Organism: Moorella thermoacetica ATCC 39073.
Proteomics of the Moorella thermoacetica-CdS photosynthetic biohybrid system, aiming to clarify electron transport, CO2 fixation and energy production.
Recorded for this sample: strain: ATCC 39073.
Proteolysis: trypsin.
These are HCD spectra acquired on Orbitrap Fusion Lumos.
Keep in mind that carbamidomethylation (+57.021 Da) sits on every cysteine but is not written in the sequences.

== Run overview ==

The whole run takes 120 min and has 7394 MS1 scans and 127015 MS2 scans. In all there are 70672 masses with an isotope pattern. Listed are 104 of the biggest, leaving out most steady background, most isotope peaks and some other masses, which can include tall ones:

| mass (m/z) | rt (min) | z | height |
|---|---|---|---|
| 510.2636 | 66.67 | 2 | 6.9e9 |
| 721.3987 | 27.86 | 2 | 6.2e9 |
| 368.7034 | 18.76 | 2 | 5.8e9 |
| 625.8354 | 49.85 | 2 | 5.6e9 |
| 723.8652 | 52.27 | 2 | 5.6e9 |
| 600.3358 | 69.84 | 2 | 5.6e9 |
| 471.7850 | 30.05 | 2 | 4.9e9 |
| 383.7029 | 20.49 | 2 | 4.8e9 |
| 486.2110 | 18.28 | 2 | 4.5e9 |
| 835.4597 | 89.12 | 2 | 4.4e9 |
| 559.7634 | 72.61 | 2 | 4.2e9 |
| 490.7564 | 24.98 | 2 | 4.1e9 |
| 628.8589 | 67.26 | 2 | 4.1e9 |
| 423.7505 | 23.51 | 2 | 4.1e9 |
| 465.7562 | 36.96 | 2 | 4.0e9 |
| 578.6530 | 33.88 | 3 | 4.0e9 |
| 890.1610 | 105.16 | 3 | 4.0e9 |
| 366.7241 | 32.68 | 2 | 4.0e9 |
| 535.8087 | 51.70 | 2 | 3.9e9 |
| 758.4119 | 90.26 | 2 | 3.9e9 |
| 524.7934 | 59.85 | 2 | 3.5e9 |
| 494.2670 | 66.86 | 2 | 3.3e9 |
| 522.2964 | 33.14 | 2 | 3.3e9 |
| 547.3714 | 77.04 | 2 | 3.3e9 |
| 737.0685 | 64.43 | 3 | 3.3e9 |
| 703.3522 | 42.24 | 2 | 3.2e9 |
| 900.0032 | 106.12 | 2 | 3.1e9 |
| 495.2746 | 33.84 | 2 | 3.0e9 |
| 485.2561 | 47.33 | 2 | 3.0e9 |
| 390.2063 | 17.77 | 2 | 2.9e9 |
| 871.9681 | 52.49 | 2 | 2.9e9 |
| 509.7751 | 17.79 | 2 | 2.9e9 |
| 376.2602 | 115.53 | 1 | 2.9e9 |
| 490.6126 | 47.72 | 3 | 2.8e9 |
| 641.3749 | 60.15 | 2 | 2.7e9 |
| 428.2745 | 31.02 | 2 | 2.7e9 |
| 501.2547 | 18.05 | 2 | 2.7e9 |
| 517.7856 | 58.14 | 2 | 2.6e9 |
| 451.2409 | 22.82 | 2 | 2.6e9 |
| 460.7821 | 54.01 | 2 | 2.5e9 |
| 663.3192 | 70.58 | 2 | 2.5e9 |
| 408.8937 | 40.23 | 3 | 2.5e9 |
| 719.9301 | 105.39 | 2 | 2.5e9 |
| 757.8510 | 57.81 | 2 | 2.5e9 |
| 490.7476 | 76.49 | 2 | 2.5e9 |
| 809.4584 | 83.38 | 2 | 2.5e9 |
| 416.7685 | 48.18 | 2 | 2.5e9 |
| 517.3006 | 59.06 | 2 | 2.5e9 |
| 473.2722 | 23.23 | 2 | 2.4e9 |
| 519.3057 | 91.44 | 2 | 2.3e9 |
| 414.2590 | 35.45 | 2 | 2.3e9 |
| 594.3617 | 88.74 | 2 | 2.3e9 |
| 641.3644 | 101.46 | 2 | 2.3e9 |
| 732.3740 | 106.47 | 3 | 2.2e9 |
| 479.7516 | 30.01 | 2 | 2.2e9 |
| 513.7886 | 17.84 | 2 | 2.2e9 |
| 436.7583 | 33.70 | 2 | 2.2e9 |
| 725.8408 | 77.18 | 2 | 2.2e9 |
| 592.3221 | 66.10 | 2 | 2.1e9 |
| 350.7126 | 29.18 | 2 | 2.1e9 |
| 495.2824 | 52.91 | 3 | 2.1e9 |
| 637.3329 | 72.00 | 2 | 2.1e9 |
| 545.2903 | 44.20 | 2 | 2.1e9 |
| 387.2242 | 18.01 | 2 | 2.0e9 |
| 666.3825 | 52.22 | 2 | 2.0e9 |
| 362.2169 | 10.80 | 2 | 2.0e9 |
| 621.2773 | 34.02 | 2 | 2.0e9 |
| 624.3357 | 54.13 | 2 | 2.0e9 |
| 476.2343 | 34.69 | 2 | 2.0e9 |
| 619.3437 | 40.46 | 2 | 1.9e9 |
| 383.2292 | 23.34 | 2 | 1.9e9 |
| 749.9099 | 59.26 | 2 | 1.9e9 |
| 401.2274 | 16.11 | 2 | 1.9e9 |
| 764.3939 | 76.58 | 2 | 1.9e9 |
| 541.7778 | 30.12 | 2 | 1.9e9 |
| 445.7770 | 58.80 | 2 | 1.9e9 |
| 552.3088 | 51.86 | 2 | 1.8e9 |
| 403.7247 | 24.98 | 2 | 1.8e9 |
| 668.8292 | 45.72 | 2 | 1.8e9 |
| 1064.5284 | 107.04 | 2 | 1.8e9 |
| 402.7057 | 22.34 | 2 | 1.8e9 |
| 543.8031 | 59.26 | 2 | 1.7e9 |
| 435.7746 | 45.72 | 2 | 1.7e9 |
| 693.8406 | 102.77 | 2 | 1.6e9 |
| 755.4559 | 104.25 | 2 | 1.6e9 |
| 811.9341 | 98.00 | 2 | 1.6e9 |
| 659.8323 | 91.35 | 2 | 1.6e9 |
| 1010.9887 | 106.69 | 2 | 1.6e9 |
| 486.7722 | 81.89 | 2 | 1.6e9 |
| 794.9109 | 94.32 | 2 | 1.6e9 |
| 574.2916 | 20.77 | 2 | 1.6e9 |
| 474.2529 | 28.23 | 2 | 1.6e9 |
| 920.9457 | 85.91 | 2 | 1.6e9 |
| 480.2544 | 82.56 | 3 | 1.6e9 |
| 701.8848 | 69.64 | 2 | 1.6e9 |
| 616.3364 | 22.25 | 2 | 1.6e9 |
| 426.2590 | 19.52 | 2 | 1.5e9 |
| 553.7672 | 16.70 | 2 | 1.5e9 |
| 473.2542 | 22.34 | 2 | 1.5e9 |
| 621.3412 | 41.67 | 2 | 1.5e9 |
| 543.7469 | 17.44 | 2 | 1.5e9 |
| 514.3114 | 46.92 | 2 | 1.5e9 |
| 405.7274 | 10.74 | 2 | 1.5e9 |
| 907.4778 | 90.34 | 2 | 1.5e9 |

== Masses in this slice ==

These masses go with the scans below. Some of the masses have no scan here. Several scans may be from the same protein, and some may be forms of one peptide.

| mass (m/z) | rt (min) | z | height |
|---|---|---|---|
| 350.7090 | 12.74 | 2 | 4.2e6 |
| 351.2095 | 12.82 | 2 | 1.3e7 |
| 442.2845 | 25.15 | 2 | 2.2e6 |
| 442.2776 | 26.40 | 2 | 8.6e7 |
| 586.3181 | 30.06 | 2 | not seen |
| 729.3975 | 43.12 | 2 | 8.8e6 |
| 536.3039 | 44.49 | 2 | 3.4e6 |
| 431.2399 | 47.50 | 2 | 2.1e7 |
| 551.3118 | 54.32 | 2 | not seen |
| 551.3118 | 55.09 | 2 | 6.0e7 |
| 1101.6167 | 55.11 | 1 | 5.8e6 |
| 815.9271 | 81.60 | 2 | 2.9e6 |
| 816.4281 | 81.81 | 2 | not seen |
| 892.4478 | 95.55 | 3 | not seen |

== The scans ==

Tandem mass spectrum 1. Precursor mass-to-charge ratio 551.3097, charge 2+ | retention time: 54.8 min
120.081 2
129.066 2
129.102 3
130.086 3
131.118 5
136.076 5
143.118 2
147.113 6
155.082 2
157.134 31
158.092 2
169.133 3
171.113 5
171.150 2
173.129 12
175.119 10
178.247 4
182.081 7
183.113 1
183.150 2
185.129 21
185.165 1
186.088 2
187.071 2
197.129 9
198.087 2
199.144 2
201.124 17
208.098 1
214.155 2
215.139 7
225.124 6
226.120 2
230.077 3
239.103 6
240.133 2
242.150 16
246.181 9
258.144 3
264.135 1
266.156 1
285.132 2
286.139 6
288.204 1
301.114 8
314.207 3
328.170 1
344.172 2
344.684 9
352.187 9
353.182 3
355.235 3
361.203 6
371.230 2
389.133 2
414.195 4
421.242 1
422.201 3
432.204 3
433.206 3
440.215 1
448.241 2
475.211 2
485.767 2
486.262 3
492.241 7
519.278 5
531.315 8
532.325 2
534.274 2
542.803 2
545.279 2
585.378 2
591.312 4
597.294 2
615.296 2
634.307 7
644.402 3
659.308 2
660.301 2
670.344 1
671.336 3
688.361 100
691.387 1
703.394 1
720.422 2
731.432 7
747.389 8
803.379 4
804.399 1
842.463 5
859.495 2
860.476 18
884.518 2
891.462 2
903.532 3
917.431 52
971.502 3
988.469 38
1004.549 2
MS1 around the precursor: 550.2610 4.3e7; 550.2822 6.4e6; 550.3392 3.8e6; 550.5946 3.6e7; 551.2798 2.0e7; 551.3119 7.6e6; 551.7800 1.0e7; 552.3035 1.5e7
Proposed peptide: IQLLDASDVK
Match probability: 0.99
Alternative assignments: none in contention
From: Secretion protein HlyD (Moth_2323, Q2RG29)
Identified fragments: 129.102 (y1-18), 130.086 (y1-17), 147.113 (y1), 214.155 (a2), 225.124 (b2-17), 242.150 (b2), 246.181 (y2), 355.235 (b3), 448.241 (y4), 485.767 (y9-18^2+), 519.278 (y5), 542.803 (prec-17^2+), 634.307 (y6), 747.389 (y7), 842.463 (y8-18), 860.476 (y8), 971.502 (y9-17)
Apparently also in the isolation window: IAGGDPVMWR (2+, m/z 551.28): 175.119 (y1), 185.129 (b2), 492.241 (y3), 591.312 (y4), 688.361 (y5), 917.431 (y8), 988.469 (y9)

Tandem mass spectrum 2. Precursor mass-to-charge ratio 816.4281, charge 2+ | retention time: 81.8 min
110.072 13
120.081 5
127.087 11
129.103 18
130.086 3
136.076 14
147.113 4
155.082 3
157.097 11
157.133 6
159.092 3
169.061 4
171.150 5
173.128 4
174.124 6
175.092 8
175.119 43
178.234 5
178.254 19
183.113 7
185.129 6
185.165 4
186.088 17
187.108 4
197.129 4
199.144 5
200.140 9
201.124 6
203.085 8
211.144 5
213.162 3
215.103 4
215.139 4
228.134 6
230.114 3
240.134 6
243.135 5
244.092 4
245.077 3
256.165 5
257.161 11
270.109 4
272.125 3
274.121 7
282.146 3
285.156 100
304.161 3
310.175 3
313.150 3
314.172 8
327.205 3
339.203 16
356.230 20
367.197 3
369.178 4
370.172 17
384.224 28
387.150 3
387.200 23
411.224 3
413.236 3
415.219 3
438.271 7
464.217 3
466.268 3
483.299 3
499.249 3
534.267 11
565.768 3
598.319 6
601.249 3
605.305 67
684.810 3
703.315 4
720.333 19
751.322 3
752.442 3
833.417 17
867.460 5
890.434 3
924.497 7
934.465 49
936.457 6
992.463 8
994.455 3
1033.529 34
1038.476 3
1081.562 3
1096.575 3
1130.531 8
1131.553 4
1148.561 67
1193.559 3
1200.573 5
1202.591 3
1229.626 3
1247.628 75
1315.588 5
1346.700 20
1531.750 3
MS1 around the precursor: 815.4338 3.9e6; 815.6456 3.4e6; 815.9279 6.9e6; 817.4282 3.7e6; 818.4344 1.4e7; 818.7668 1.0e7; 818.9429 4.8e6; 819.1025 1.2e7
Proposed peptide: VGQVVDVTIDAFPDR as its M+1 isotope
Match probability: 0.99
Alternative assignments: none in contention
From: Secretion protein HlyD (Moth_2323, Q2RG29)
Identified fragments: 120.081 (immonium F), 129.103 (a2), 157.097 (b2), 171.150 (internal VV-28), 173.128 (internal VT-28), 175.119 (y1), 183.113 (internal VT-18), 186.088 (internal GQ), 187.108 (internal VD-28), 197.129 (internal TI-18), 199.144 (internal VV), 200.140 (internal QV-28), 201.124 (internal VT), 215.103 (internal VD), 215.139 (internal TI), 228.134 (internal QV), 257.161 (a3), 285.156 (b3), 314.172 (internal VVD), 327.205 (internal QVV), 356.230 (a4), 367.197 (b4-17), 370.172 (y3-17), 384.224 (b4), 387.200 (y3), 415.219 (internal VDVT), 466.268 (b5-17), 534.267 (y4), 598.319 (b6), 605.305 (y5), 720.333 (y6), 833.417 (y7), 934.465 (y8), 1033.529 (y9), 1148.561 (y10), 1229.626 (y11-18), 1247.628 (y11), 1346.700 (y12)

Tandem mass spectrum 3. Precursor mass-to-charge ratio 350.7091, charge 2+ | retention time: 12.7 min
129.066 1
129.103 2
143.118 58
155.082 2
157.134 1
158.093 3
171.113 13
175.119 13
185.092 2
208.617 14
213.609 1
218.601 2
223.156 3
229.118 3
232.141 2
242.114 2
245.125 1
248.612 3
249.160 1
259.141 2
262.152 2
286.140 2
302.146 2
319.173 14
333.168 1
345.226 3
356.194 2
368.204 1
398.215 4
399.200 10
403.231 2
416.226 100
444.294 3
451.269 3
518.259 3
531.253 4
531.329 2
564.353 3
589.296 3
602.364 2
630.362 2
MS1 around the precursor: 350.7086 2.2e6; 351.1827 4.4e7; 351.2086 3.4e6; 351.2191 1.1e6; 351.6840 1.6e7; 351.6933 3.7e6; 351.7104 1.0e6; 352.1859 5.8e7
Proposed peptide: AGQVLGR
Match probability: 0.90
Alternative assignments: none in contention
From: Secretion protein HlyD (Moth_2323, Q2RG29)
Identified fragments: 129.066 (b2), 158.093 (y1-17), 175.119 (y1), 232.141 (y2), 345.226 (y3), 356.194 (b4), 444.294 (y4), 451.269 (b5-18)

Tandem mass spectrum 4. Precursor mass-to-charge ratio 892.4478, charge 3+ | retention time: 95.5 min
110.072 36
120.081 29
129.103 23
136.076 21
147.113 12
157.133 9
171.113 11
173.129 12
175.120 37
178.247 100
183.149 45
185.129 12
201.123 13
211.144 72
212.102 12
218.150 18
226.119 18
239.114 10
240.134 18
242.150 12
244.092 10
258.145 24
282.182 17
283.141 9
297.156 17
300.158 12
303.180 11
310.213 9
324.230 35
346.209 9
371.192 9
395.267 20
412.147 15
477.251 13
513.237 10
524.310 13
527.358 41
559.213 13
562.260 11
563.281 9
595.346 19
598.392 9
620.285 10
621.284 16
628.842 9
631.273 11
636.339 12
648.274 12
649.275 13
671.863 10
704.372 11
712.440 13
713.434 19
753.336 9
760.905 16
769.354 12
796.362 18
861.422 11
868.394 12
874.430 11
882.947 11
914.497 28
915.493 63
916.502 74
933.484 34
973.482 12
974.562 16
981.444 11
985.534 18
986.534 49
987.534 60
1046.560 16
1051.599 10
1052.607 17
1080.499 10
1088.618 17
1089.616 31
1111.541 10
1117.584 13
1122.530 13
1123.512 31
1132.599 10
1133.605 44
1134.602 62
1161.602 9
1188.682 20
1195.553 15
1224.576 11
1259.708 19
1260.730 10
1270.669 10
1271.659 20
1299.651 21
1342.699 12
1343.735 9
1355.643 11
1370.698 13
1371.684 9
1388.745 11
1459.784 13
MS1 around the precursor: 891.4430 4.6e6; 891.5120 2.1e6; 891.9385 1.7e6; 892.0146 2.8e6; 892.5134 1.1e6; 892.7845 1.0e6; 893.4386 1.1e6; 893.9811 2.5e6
Proposed peptide: QDLESSLTSSAVN(+0.98)PQALGTAAGVMAQK
Match probability: 0.45
Alternative assignments: QDLESSLTSSAVNPQALGTAAGVMAQK as its M+1 isotope (0.20)
Deamidation and a 13C precursor both add about 1 Da.
From: Secretion protein HlyD (Moth_2323, Q2RG29), if the peptide is right
Identified fragments, assuming the first: 129.103 (y1-18), 147.113 (y1), 244.092 (b2), 258.145 (y2-17), 346.209 (y3), 477.251 (y4), 671.863 (y14^2+), 704.372 (y7), 874.430 (b8), 933.484 (y10), 1046.560 (y11), 1117.584 (y12), 1342.699 (y14)

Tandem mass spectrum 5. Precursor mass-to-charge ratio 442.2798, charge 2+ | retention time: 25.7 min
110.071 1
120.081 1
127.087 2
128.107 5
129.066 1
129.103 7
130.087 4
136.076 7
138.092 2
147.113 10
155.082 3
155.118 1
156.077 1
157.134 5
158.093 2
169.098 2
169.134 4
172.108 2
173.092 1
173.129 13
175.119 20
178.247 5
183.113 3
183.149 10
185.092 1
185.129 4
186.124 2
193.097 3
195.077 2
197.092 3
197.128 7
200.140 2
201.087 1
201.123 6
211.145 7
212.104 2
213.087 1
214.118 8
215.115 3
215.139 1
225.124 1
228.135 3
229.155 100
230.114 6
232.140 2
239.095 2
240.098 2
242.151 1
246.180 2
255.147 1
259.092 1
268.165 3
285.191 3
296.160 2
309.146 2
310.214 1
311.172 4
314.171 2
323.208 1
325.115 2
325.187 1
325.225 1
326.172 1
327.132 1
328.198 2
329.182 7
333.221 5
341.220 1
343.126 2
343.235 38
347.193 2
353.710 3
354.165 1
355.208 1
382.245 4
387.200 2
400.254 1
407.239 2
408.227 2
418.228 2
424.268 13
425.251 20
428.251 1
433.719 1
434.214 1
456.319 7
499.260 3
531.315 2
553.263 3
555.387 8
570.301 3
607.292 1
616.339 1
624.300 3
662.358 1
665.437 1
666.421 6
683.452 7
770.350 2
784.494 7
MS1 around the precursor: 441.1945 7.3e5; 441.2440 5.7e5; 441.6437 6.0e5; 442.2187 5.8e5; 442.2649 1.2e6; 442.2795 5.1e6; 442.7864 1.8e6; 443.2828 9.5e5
Proposed peptide: VTQVIPVK
Match probability: 0.90
Alternative assignments: none in contention
From: Secretion protein HlyD (Moth_2323, Q2RG29)
Identified fragments: 129.103 (y1-18), 130.087 (y1-17), 147.113 (y1), 169.134 (internal PV-28), 173.129 (a2), 183.113 (b2-18), 183.149 (internal IP-28), 197.128 (internal PV), 200.140 (internal QV-28), 201.123 (b2), 211.145 (internal IP), 212.104 (internal TQ-18), 228.135 (internal QV), 229.155 (y2-17), 230.114 (internal TQ), 246.180 (y2), 310.214 (internal VIP), 311.172 (b3-18), 325.225 (y3-18), 329.182 (b3), 341.220 (internal QVI), 343.235 (y3), 400.254 (a4), 428.251 (b4), 456.319 (y4), 555.387 (y5), 666.421 (y6-17), 683.452 (y6), 784.494 (y7)

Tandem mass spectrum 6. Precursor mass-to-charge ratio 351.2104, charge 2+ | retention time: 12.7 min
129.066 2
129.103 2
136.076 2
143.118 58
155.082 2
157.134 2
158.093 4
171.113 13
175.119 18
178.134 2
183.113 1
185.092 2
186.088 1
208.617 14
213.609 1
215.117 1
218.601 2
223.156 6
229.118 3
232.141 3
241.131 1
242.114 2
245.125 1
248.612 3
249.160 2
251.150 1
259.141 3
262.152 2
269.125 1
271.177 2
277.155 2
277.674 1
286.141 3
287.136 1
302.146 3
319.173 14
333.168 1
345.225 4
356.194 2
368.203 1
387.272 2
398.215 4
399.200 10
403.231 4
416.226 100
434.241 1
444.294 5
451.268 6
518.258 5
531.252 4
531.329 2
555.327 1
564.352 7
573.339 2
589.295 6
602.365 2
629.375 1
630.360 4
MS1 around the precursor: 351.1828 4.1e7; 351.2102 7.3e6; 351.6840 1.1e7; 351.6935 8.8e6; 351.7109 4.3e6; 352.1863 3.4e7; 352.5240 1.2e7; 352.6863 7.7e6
Proposed peptide: AGQVLGR as its M+1 isotope
Match probability: 0.90
Alternative assignments: none in contention
From: Secretion protein HlyD (Moth_2323, Q2RG29)
Identified fragments: 129.066 (b2), 158.093 (y1-17), 175.119 (y1), 215.117 (y2-17), 232.141 (y2), 345.225 (y3), 356.194 (b4), 444.294 (y4), 451.268 (b5-18), 555.327 (y5-17), 629.375 (y6)

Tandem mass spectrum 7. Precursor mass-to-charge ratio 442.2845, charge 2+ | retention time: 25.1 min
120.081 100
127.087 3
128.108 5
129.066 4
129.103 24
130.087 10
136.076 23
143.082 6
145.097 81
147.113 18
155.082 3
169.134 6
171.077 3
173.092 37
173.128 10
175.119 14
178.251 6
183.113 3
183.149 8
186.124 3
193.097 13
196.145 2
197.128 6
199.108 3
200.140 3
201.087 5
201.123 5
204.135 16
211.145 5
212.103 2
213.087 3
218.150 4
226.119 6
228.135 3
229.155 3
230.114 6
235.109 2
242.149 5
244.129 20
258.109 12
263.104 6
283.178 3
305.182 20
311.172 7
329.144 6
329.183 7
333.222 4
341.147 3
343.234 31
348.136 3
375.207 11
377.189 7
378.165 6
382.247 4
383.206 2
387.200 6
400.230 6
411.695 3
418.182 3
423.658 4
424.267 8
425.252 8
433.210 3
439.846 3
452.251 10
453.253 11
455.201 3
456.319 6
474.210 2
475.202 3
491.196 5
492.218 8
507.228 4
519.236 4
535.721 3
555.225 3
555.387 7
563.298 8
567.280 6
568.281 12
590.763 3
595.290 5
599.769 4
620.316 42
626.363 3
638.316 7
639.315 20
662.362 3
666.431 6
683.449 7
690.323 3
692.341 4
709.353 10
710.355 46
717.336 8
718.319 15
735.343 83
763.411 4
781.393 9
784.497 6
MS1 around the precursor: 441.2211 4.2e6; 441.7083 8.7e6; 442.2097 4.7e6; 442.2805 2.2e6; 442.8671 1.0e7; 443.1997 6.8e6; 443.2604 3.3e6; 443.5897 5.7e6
Same precursor as scan 5. The peaks in common include scan 5's b2, b3, y1, y3, y4, y5, y6 and y7.
Proposed peptide: VTQVIPVK
Match probability: 0.90
Alternative assignments: none in contention
From: Secretion protein HlyD (Moth_2323, Q2RG29)
Identified fragments: 129.103 (y1-18), 130.087 (y1-17), 147.113 (y1), 173.128 (a2), 183.113 (b2-18), 201.123 (b2), 229.155 (y2-17), 311.172 (b3-18), 329.183 (b3), 343.234 (y3), 456.319 (y4), 555.387 (y5), 683.449 (y6), 784.497 (y7)

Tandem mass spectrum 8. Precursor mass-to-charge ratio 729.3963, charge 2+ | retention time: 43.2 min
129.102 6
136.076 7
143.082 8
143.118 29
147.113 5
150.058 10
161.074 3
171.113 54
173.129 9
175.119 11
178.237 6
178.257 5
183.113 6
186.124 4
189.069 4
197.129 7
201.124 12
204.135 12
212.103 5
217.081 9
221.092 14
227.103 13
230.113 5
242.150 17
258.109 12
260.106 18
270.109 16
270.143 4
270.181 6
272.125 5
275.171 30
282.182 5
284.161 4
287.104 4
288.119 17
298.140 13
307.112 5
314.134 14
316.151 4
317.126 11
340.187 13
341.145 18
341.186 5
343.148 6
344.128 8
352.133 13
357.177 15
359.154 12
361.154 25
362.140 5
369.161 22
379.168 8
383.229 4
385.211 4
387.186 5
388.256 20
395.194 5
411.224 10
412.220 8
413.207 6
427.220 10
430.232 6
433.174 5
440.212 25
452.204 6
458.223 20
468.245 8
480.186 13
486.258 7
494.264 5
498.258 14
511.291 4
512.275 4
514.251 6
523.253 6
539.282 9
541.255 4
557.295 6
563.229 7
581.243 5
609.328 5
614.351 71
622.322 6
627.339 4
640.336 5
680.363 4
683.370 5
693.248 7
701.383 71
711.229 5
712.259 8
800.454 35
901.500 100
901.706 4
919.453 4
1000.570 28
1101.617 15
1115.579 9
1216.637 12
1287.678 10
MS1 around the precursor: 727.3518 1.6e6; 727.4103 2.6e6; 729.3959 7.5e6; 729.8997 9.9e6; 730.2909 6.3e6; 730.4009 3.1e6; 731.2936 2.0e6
Proposed peptide: VAADTVTVSPEIAGK
Match probability: 0.99
Alternative assignments: none in contention
From: Secretion protein HlyD (Moth_2323, Q2RG29)
Identified fragments: 129.102 (y1-18), 143.082 (internal AA), 143.118 (a2), 147.113 (y1), 171.113 (b2), 173.129 (internal TV-28), 183.113 (internal TV-18), 186.124 (y2-18), 201.124 (internal TV), 204.135 (y2), 217.081 (internal DT), 227.103 (internal PE), 242.150 (b3), 258.109 (internal AAD), 270.109 (internal ADT-18), 275.171 (y3), 284.161 (internal VSP), 288.119 (internal ADT), 298.140 (internal DTV-18), 314.134 (internal SPE), 316.151 (internal DTV), 340.187 (internal PEI), 357.177 (b4), 359.154 (internal AADT), 385.211 (internal TVSP), 387.186 (internal ADTV), 388.256 (y4), 411.224 (internal PEIA), 427.220 (internal SPEI), 430.232 (a5), 440.212 (b5-18), 458.223 (b5), 468.245 (internal PEIAG), 539.282 (b6-18), 557.295 (b6), 614.351 (y6), 640.336 (b7-18), 683.370 (y7-18), 701.383 (y7), 800.454 (y8), 901.500 (y9), 1000.570 (y10), 1101.617 (y11), 1216.637 (y12), 1287.678 (y13)

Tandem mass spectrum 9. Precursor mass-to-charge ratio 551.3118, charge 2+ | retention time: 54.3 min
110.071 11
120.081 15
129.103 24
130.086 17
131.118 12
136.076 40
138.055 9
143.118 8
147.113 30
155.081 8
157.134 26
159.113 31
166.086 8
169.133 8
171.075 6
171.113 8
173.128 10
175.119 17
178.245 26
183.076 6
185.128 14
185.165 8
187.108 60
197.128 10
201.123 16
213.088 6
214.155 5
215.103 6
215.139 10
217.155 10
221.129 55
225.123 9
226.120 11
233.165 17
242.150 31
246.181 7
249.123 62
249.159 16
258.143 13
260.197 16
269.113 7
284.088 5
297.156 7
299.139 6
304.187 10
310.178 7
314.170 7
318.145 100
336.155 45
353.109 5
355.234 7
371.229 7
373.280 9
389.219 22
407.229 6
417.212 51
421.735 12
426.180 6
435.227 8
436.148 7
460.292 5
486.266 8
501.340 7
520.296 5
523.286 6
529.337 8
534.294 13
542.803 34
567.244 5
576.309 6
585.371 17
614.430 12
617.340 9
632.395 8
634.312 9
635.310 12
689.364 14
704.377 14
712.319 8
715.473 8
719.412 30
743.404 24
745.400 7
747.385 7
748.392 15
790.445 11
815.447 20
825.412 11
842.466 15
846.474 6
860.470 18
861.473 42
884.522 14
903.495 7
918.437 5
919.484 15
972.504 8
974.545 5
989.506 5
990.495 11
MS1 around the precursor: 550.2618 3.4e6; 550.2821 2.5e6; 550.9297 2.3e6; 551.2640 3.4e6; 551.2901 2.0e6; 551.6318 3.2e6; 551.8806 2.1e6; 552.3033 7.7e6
Same precursor as scan 1 and at about the same time. Shared peaks include scan 1's b2, b3, y1, y2, y7 and y8.
Proposed peptide: IQLLDASDVK
Match probability: 0.65
Alternative assignments: none in contention
From: Secretion protein HlyD (Moth_2323, Q2RG29), if the peptide is right
Identified fragments: 129.103 (y1-18), 130.086 (y1-17), 147.113 (y1), 214.155 (a2), 225.123 (b2-17), 242.150 (b2), 246.181 (y2), 355.234 (b3), 421.735 (y8-18^2+), 542.803 (prec-17^2+), 747.385 (y7), 842.466 (y8-18), 860.470 (y8)

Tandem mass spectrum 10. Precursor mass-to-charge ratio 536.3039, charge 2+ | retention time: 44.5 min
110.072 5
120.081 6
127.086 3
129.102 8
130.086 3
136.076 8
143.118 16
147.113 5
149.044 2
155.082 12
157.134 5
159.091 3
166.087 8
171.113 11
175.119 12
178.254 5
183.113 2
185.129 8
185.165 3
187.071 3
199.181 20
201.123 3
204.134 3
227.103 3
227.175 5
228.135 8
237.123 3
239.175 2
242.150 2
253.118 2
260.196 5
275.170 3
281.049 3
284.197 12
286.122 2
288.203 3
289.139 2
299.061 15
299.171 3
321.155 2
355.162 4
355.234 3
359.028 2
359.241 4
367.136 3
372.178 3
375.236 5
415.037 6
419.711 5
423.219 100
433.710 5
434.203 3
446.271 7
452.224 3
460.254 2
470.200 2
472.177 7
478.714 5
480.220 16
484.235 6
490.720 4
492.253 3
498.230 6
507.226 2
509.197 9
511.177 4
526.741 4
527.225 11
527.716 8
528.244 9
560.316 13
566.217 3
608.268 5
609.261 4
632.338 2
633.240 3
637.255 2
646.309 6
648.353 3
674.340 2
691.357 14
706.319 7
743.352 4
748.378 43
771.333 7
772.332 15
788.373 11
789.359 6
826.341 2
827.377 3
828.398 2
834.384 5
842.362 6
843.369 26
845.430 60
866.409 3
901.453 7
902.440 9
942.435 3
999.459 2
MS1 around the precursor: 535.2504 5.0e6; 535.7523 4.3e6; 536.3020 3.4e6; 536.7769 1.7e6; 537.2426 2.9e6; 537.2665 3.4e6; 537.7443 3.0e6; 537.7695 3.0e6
Proposed peptide: LLPGMNATVR
Match probability: 0.99
Alternative assignments: none in contention
From: Secretion protein HlyD (Moth_2323, Q2RG29)
Identified fragments: 175.119 (y1), 199.181 (a2), 227.175 (b2), 286.122 (internal PGM), 375.236 (y3), 423.219 (y8^2+), 446.271 (y4), 560.316 (y5), 691.357 (y6), 748.378 (y7), 828.398 (y8-17), 845.430 (y8)

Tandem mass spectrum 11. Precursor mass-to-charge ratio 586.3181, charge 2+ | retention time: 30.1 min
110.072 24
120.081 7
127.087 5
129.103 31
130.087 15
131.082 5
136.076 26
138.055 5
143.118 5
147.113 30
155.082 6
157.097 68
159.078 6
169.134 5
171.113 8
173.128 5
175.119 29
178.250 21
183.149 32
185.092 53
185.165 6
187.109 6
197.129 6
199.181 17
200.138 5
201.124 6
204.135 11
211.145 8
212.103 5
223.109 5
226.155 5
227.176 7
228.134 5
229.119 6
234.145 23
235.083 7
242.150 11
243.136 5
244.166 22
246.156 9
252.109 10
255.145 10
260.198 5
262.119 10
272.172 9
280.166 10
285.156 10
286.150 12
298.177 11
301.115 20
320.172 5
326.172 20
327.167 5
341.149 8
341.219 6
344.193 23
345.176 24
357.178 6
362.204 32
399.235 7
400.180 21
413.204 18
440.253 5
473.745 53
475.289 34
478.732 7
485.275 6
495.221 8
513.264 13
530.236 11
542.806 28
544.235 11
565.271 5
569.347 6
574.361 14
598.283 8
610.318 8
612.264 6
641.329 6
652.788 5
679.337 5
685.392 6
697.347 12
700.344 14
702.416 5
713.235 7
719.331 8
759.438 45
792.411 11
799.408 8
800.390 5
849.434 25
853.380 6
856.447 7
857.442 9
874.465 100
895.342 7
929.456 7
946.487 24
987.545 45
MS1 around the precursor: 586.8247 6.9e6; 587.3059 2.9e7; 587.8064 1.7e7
Proposed peptide: SPIDGQVIQSK
Match probability: 0.99
Alternative assignments: none in contention
From: Secretion protein HlyD (Moth_2323, Q2RG29)
Identified fragments: 129.103 (y1-18), 130.087 (y1-17), 147.113 (y1), 157.097 (a2), 183.149 (internal PI-28), 185.092 (b2), 200.138 (internal QV-28), 201.124 (internal ID-28), 211.145 (internal PI), 228.134 (internal QV), 229.119 (internal ID), 234.145 (y2), 242.150 (internal IQ), 280.166 (b3-18), 285.156 (internal GQV), 298.177 (b3), 301.115 (internal DGQ), 326.172 (internal PID), 341.219 (internal QVI), 344.193 (y3-18), 345.176 (y3-17), 362.204 (y3), 400.180 (internal DGQV), 413.204 (b4), 475.289 (y4), 485.275 (y9-18^2+), 542.806 (y10^2+), 574.361 (y5), 598.283 (b6), 610.318 (internal PIDGQV), 679.337 (b7-18), 685.392 (y6-17), 697.347 (b7), 702.416 (y6), 759.438 (y7), 856.447 (y8-18), 857.442 (y8-17), 874.465 (y8), 987.545 (y9)

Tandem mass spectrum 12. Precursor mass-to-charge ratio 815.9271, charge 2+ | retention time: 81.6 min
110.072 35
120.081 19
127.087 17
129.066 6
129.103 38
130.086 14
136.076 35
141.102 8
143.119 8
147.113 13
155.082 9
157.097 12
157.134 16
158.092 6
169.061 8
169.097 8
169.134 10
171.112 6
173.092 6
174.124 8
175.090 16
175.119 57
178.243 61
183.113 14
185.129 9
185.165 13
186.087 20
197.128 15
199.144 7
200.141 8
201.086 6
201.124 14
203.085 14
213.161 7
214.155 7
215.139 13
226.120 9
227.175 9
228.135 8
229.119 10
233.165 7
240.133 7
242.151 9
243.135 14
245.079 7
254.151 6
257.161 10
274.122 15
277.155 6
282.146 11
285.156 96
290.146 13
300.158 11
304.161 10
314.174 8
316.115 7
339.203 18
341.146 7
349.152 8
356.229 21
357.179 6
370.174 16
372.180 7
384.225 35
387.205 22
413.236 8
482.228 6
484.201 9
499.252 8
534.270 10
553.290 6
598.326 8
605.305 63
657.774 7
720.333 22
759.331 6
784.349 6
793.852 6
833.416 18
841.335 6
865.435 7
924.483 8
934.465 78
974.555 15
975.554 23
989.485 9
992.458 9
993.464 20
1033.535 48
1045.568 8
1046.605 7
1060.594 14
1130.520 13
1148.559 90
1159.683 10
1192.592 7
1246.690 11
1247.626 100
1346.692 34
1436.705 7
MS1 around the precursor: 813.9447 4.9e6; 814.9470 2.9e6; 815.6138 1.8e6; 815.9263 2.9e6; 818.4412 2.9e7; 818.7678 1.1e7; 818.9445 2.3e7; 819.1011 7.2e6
Proposed peptide: VGQVVDVTIDAFPDR
Match probability: 0.99
Alternative assignments: none in contention
From: Secretion protein HlyD (Moth_2323, Q2RG29)
Identified fragments: 120.081 (immonium F), 129.103 (a2), 157.097 (b2), 158.092 (y1-17), 175.119 (y1), 183.113 (internal VT-18), 186.087 (internal GQ), 197.128 (internal TI-18), 199.144 (internal VV), 200.141 (internal QV-28), 201.124 (internal VT), 215.139 (internal TI), 228.135 (internal QV), 229.119 (internal ID), 257.161 (a3), 285.156 (b3), 290.146 (y2), 300.158 (internal IDA), 314.174 (internal VVD), 356.229 (a4), 370.174 (y3-17), 384.225 (b4), 534.270 (y4), 598.326 (b6), 605.305 (y5), 720.333 (y6), 833.416 (y7), 934.465 (y8), 1033.535 (y9), 1148.559 (y10), 1247.626 (y11), 1346.692 (y12)

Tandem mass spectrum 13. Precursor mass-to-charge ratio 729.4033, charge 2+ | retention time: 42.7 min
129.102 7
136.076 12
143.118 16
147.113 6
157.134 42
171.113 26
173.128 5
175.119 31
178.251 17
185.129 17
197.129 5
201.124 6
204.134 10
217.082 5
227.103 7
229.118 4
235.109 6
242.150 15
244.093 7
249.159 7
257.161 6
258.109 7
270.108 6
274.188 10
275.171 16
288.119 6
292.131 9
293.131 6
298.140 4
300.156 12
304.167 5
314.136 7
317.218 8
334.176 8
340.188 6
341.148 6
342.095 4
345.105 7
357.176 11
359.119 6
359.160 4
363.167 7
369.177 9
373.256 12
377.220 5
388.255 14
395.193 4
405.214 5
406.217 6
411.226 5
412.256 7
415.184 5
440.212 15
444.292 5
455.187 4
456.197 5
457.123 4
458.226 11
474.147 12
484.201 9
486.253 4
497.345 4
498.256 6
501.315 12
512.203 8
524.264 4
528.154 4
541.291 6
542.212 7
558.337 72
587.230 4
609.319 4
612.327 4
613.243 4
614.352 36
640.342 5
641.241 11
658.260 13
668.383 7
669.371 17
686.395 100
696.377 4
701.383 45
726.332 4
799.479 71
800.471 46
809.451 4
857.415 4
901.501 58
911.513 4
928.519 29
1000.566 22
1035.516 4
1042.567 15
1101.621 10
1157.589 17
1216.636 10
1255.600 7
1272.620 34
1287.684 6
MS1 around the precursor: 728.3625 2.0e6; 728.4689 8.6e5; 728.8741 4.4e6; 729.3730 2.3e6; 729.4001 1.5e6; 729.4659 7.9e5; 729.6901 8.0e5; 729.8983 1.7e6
The same precursor as scan 8 and at about the same time. Recurring here: scan 8's y4, y6, y7, y9, y10, y11, y12 and y13.
Proposed peptide: VAADTVTVSPEIAGK
Match probability: 0.90
Alternative assignments: none in contention
From: Secretion protein HlyD (Moth_2323, Q2RG29)
Identified fragments: 129.102 (y1-18), 143.118 (a2), 147.113 (y1), 171.113 (b2), 204.134 (y2), 242.150 (b3), 257.161 (y3-18), 258.109 (internal AAD), 270.108 (internal ADT-18), 275.171 (y3), 288.119 (internal ADT), 314.136 (internal SPE), 340.188 (internal PEI), 357.176 (b4), 388.255 (y4), 411.226 (internal PEIA), 440.212 (b5-18), 458.226 (b5), 614.352 (y6), 701.383 (y7), 901.501 (y9), 1000.566 (y10), 1101.621 (y11), 1216.636 (y12), 1287.684 (y13)
Apparently also in the isolation window: ALDDNEIQGGAVVR (2+, m/z 728.87): 175.119 (y1), 185.129 (b2), 274.188 (y2), 300.156 (b3), 373.256 (y3), 415.184 (b4), 444.292 (y4), 501.315 (y5), 558.337 (y6), 686.395 (y7), 799.479 (y8), 928.519 (y9), 1042.567 (y10), 1157.589 (y11), 1272.620 (y12)

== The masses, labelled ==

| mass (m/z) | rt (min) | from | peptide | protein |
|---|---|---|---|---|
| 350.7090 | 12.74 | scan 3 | AGQVLGR | Secretion protein HlyD (Q2RG29) |
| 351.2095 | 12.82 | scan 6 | AGQVLGR as its M+1 isotope | Secretion protein HlyD (Q2RG29) |
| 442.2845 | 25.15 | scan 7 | VTQVIPVK | Secretion protein HlyD (Q2RG29) |
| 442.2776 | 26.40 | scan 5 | VTQVIPVK | Secretion protein HlyD (Q2RG29) |
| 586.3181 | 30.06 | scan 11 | SPIDGQVIQSK | Secretion protein HlyD (Q2RG29) |
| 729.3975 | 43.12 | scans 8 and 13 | VAADTVTVSPEIAGK | Secretion protein HlyD (Q2RG29) |
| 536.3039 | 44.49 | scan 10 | LLPGMNATVR | Secretion protein HlyD (Q2RG29) |
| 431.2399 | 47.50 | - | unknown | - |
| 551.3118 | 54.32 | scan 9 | IQLLDASDVK (uncertain) | Secretion protein HlyD (Q2RG29), if the peptide is right |
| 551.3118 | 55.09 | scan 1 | IQLLDASDVK | Secretion protein HlyD (Q2RG29) |
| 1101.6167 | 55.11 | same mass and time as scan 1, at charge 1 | IQLLDASDVK | Secretion protein HlyD (Q2RG29) |
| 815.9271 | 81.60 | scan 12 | VGQVVDVTIDAFPDR | Secretion protein HlyD (Q2RG29) |
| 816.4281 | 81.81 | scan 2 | VGQVVDVTIDAFPDR as its M+1 isotope | Secretion protein HlyD (Q2RG29) |
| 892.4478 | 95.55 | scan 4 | QDLESSLTSSAVN(+0.98)PQALGTAAGVMAQK (only a guess) | Secretion protein HlyD (Q2RG29), if the peptide is right |

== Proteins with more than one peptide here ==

- Scans 1, 2, 3, 5, 6, 7, 8, 10, 11, 12 and 13: 7 peptides of Secretion protein HlyD (Moth_2323, Q2RG29). These scans cover residues 40-54, 68-74, 106-116, 154-168 and 200-227 of its 231 residues. Scans 4 and 9 may belong here too.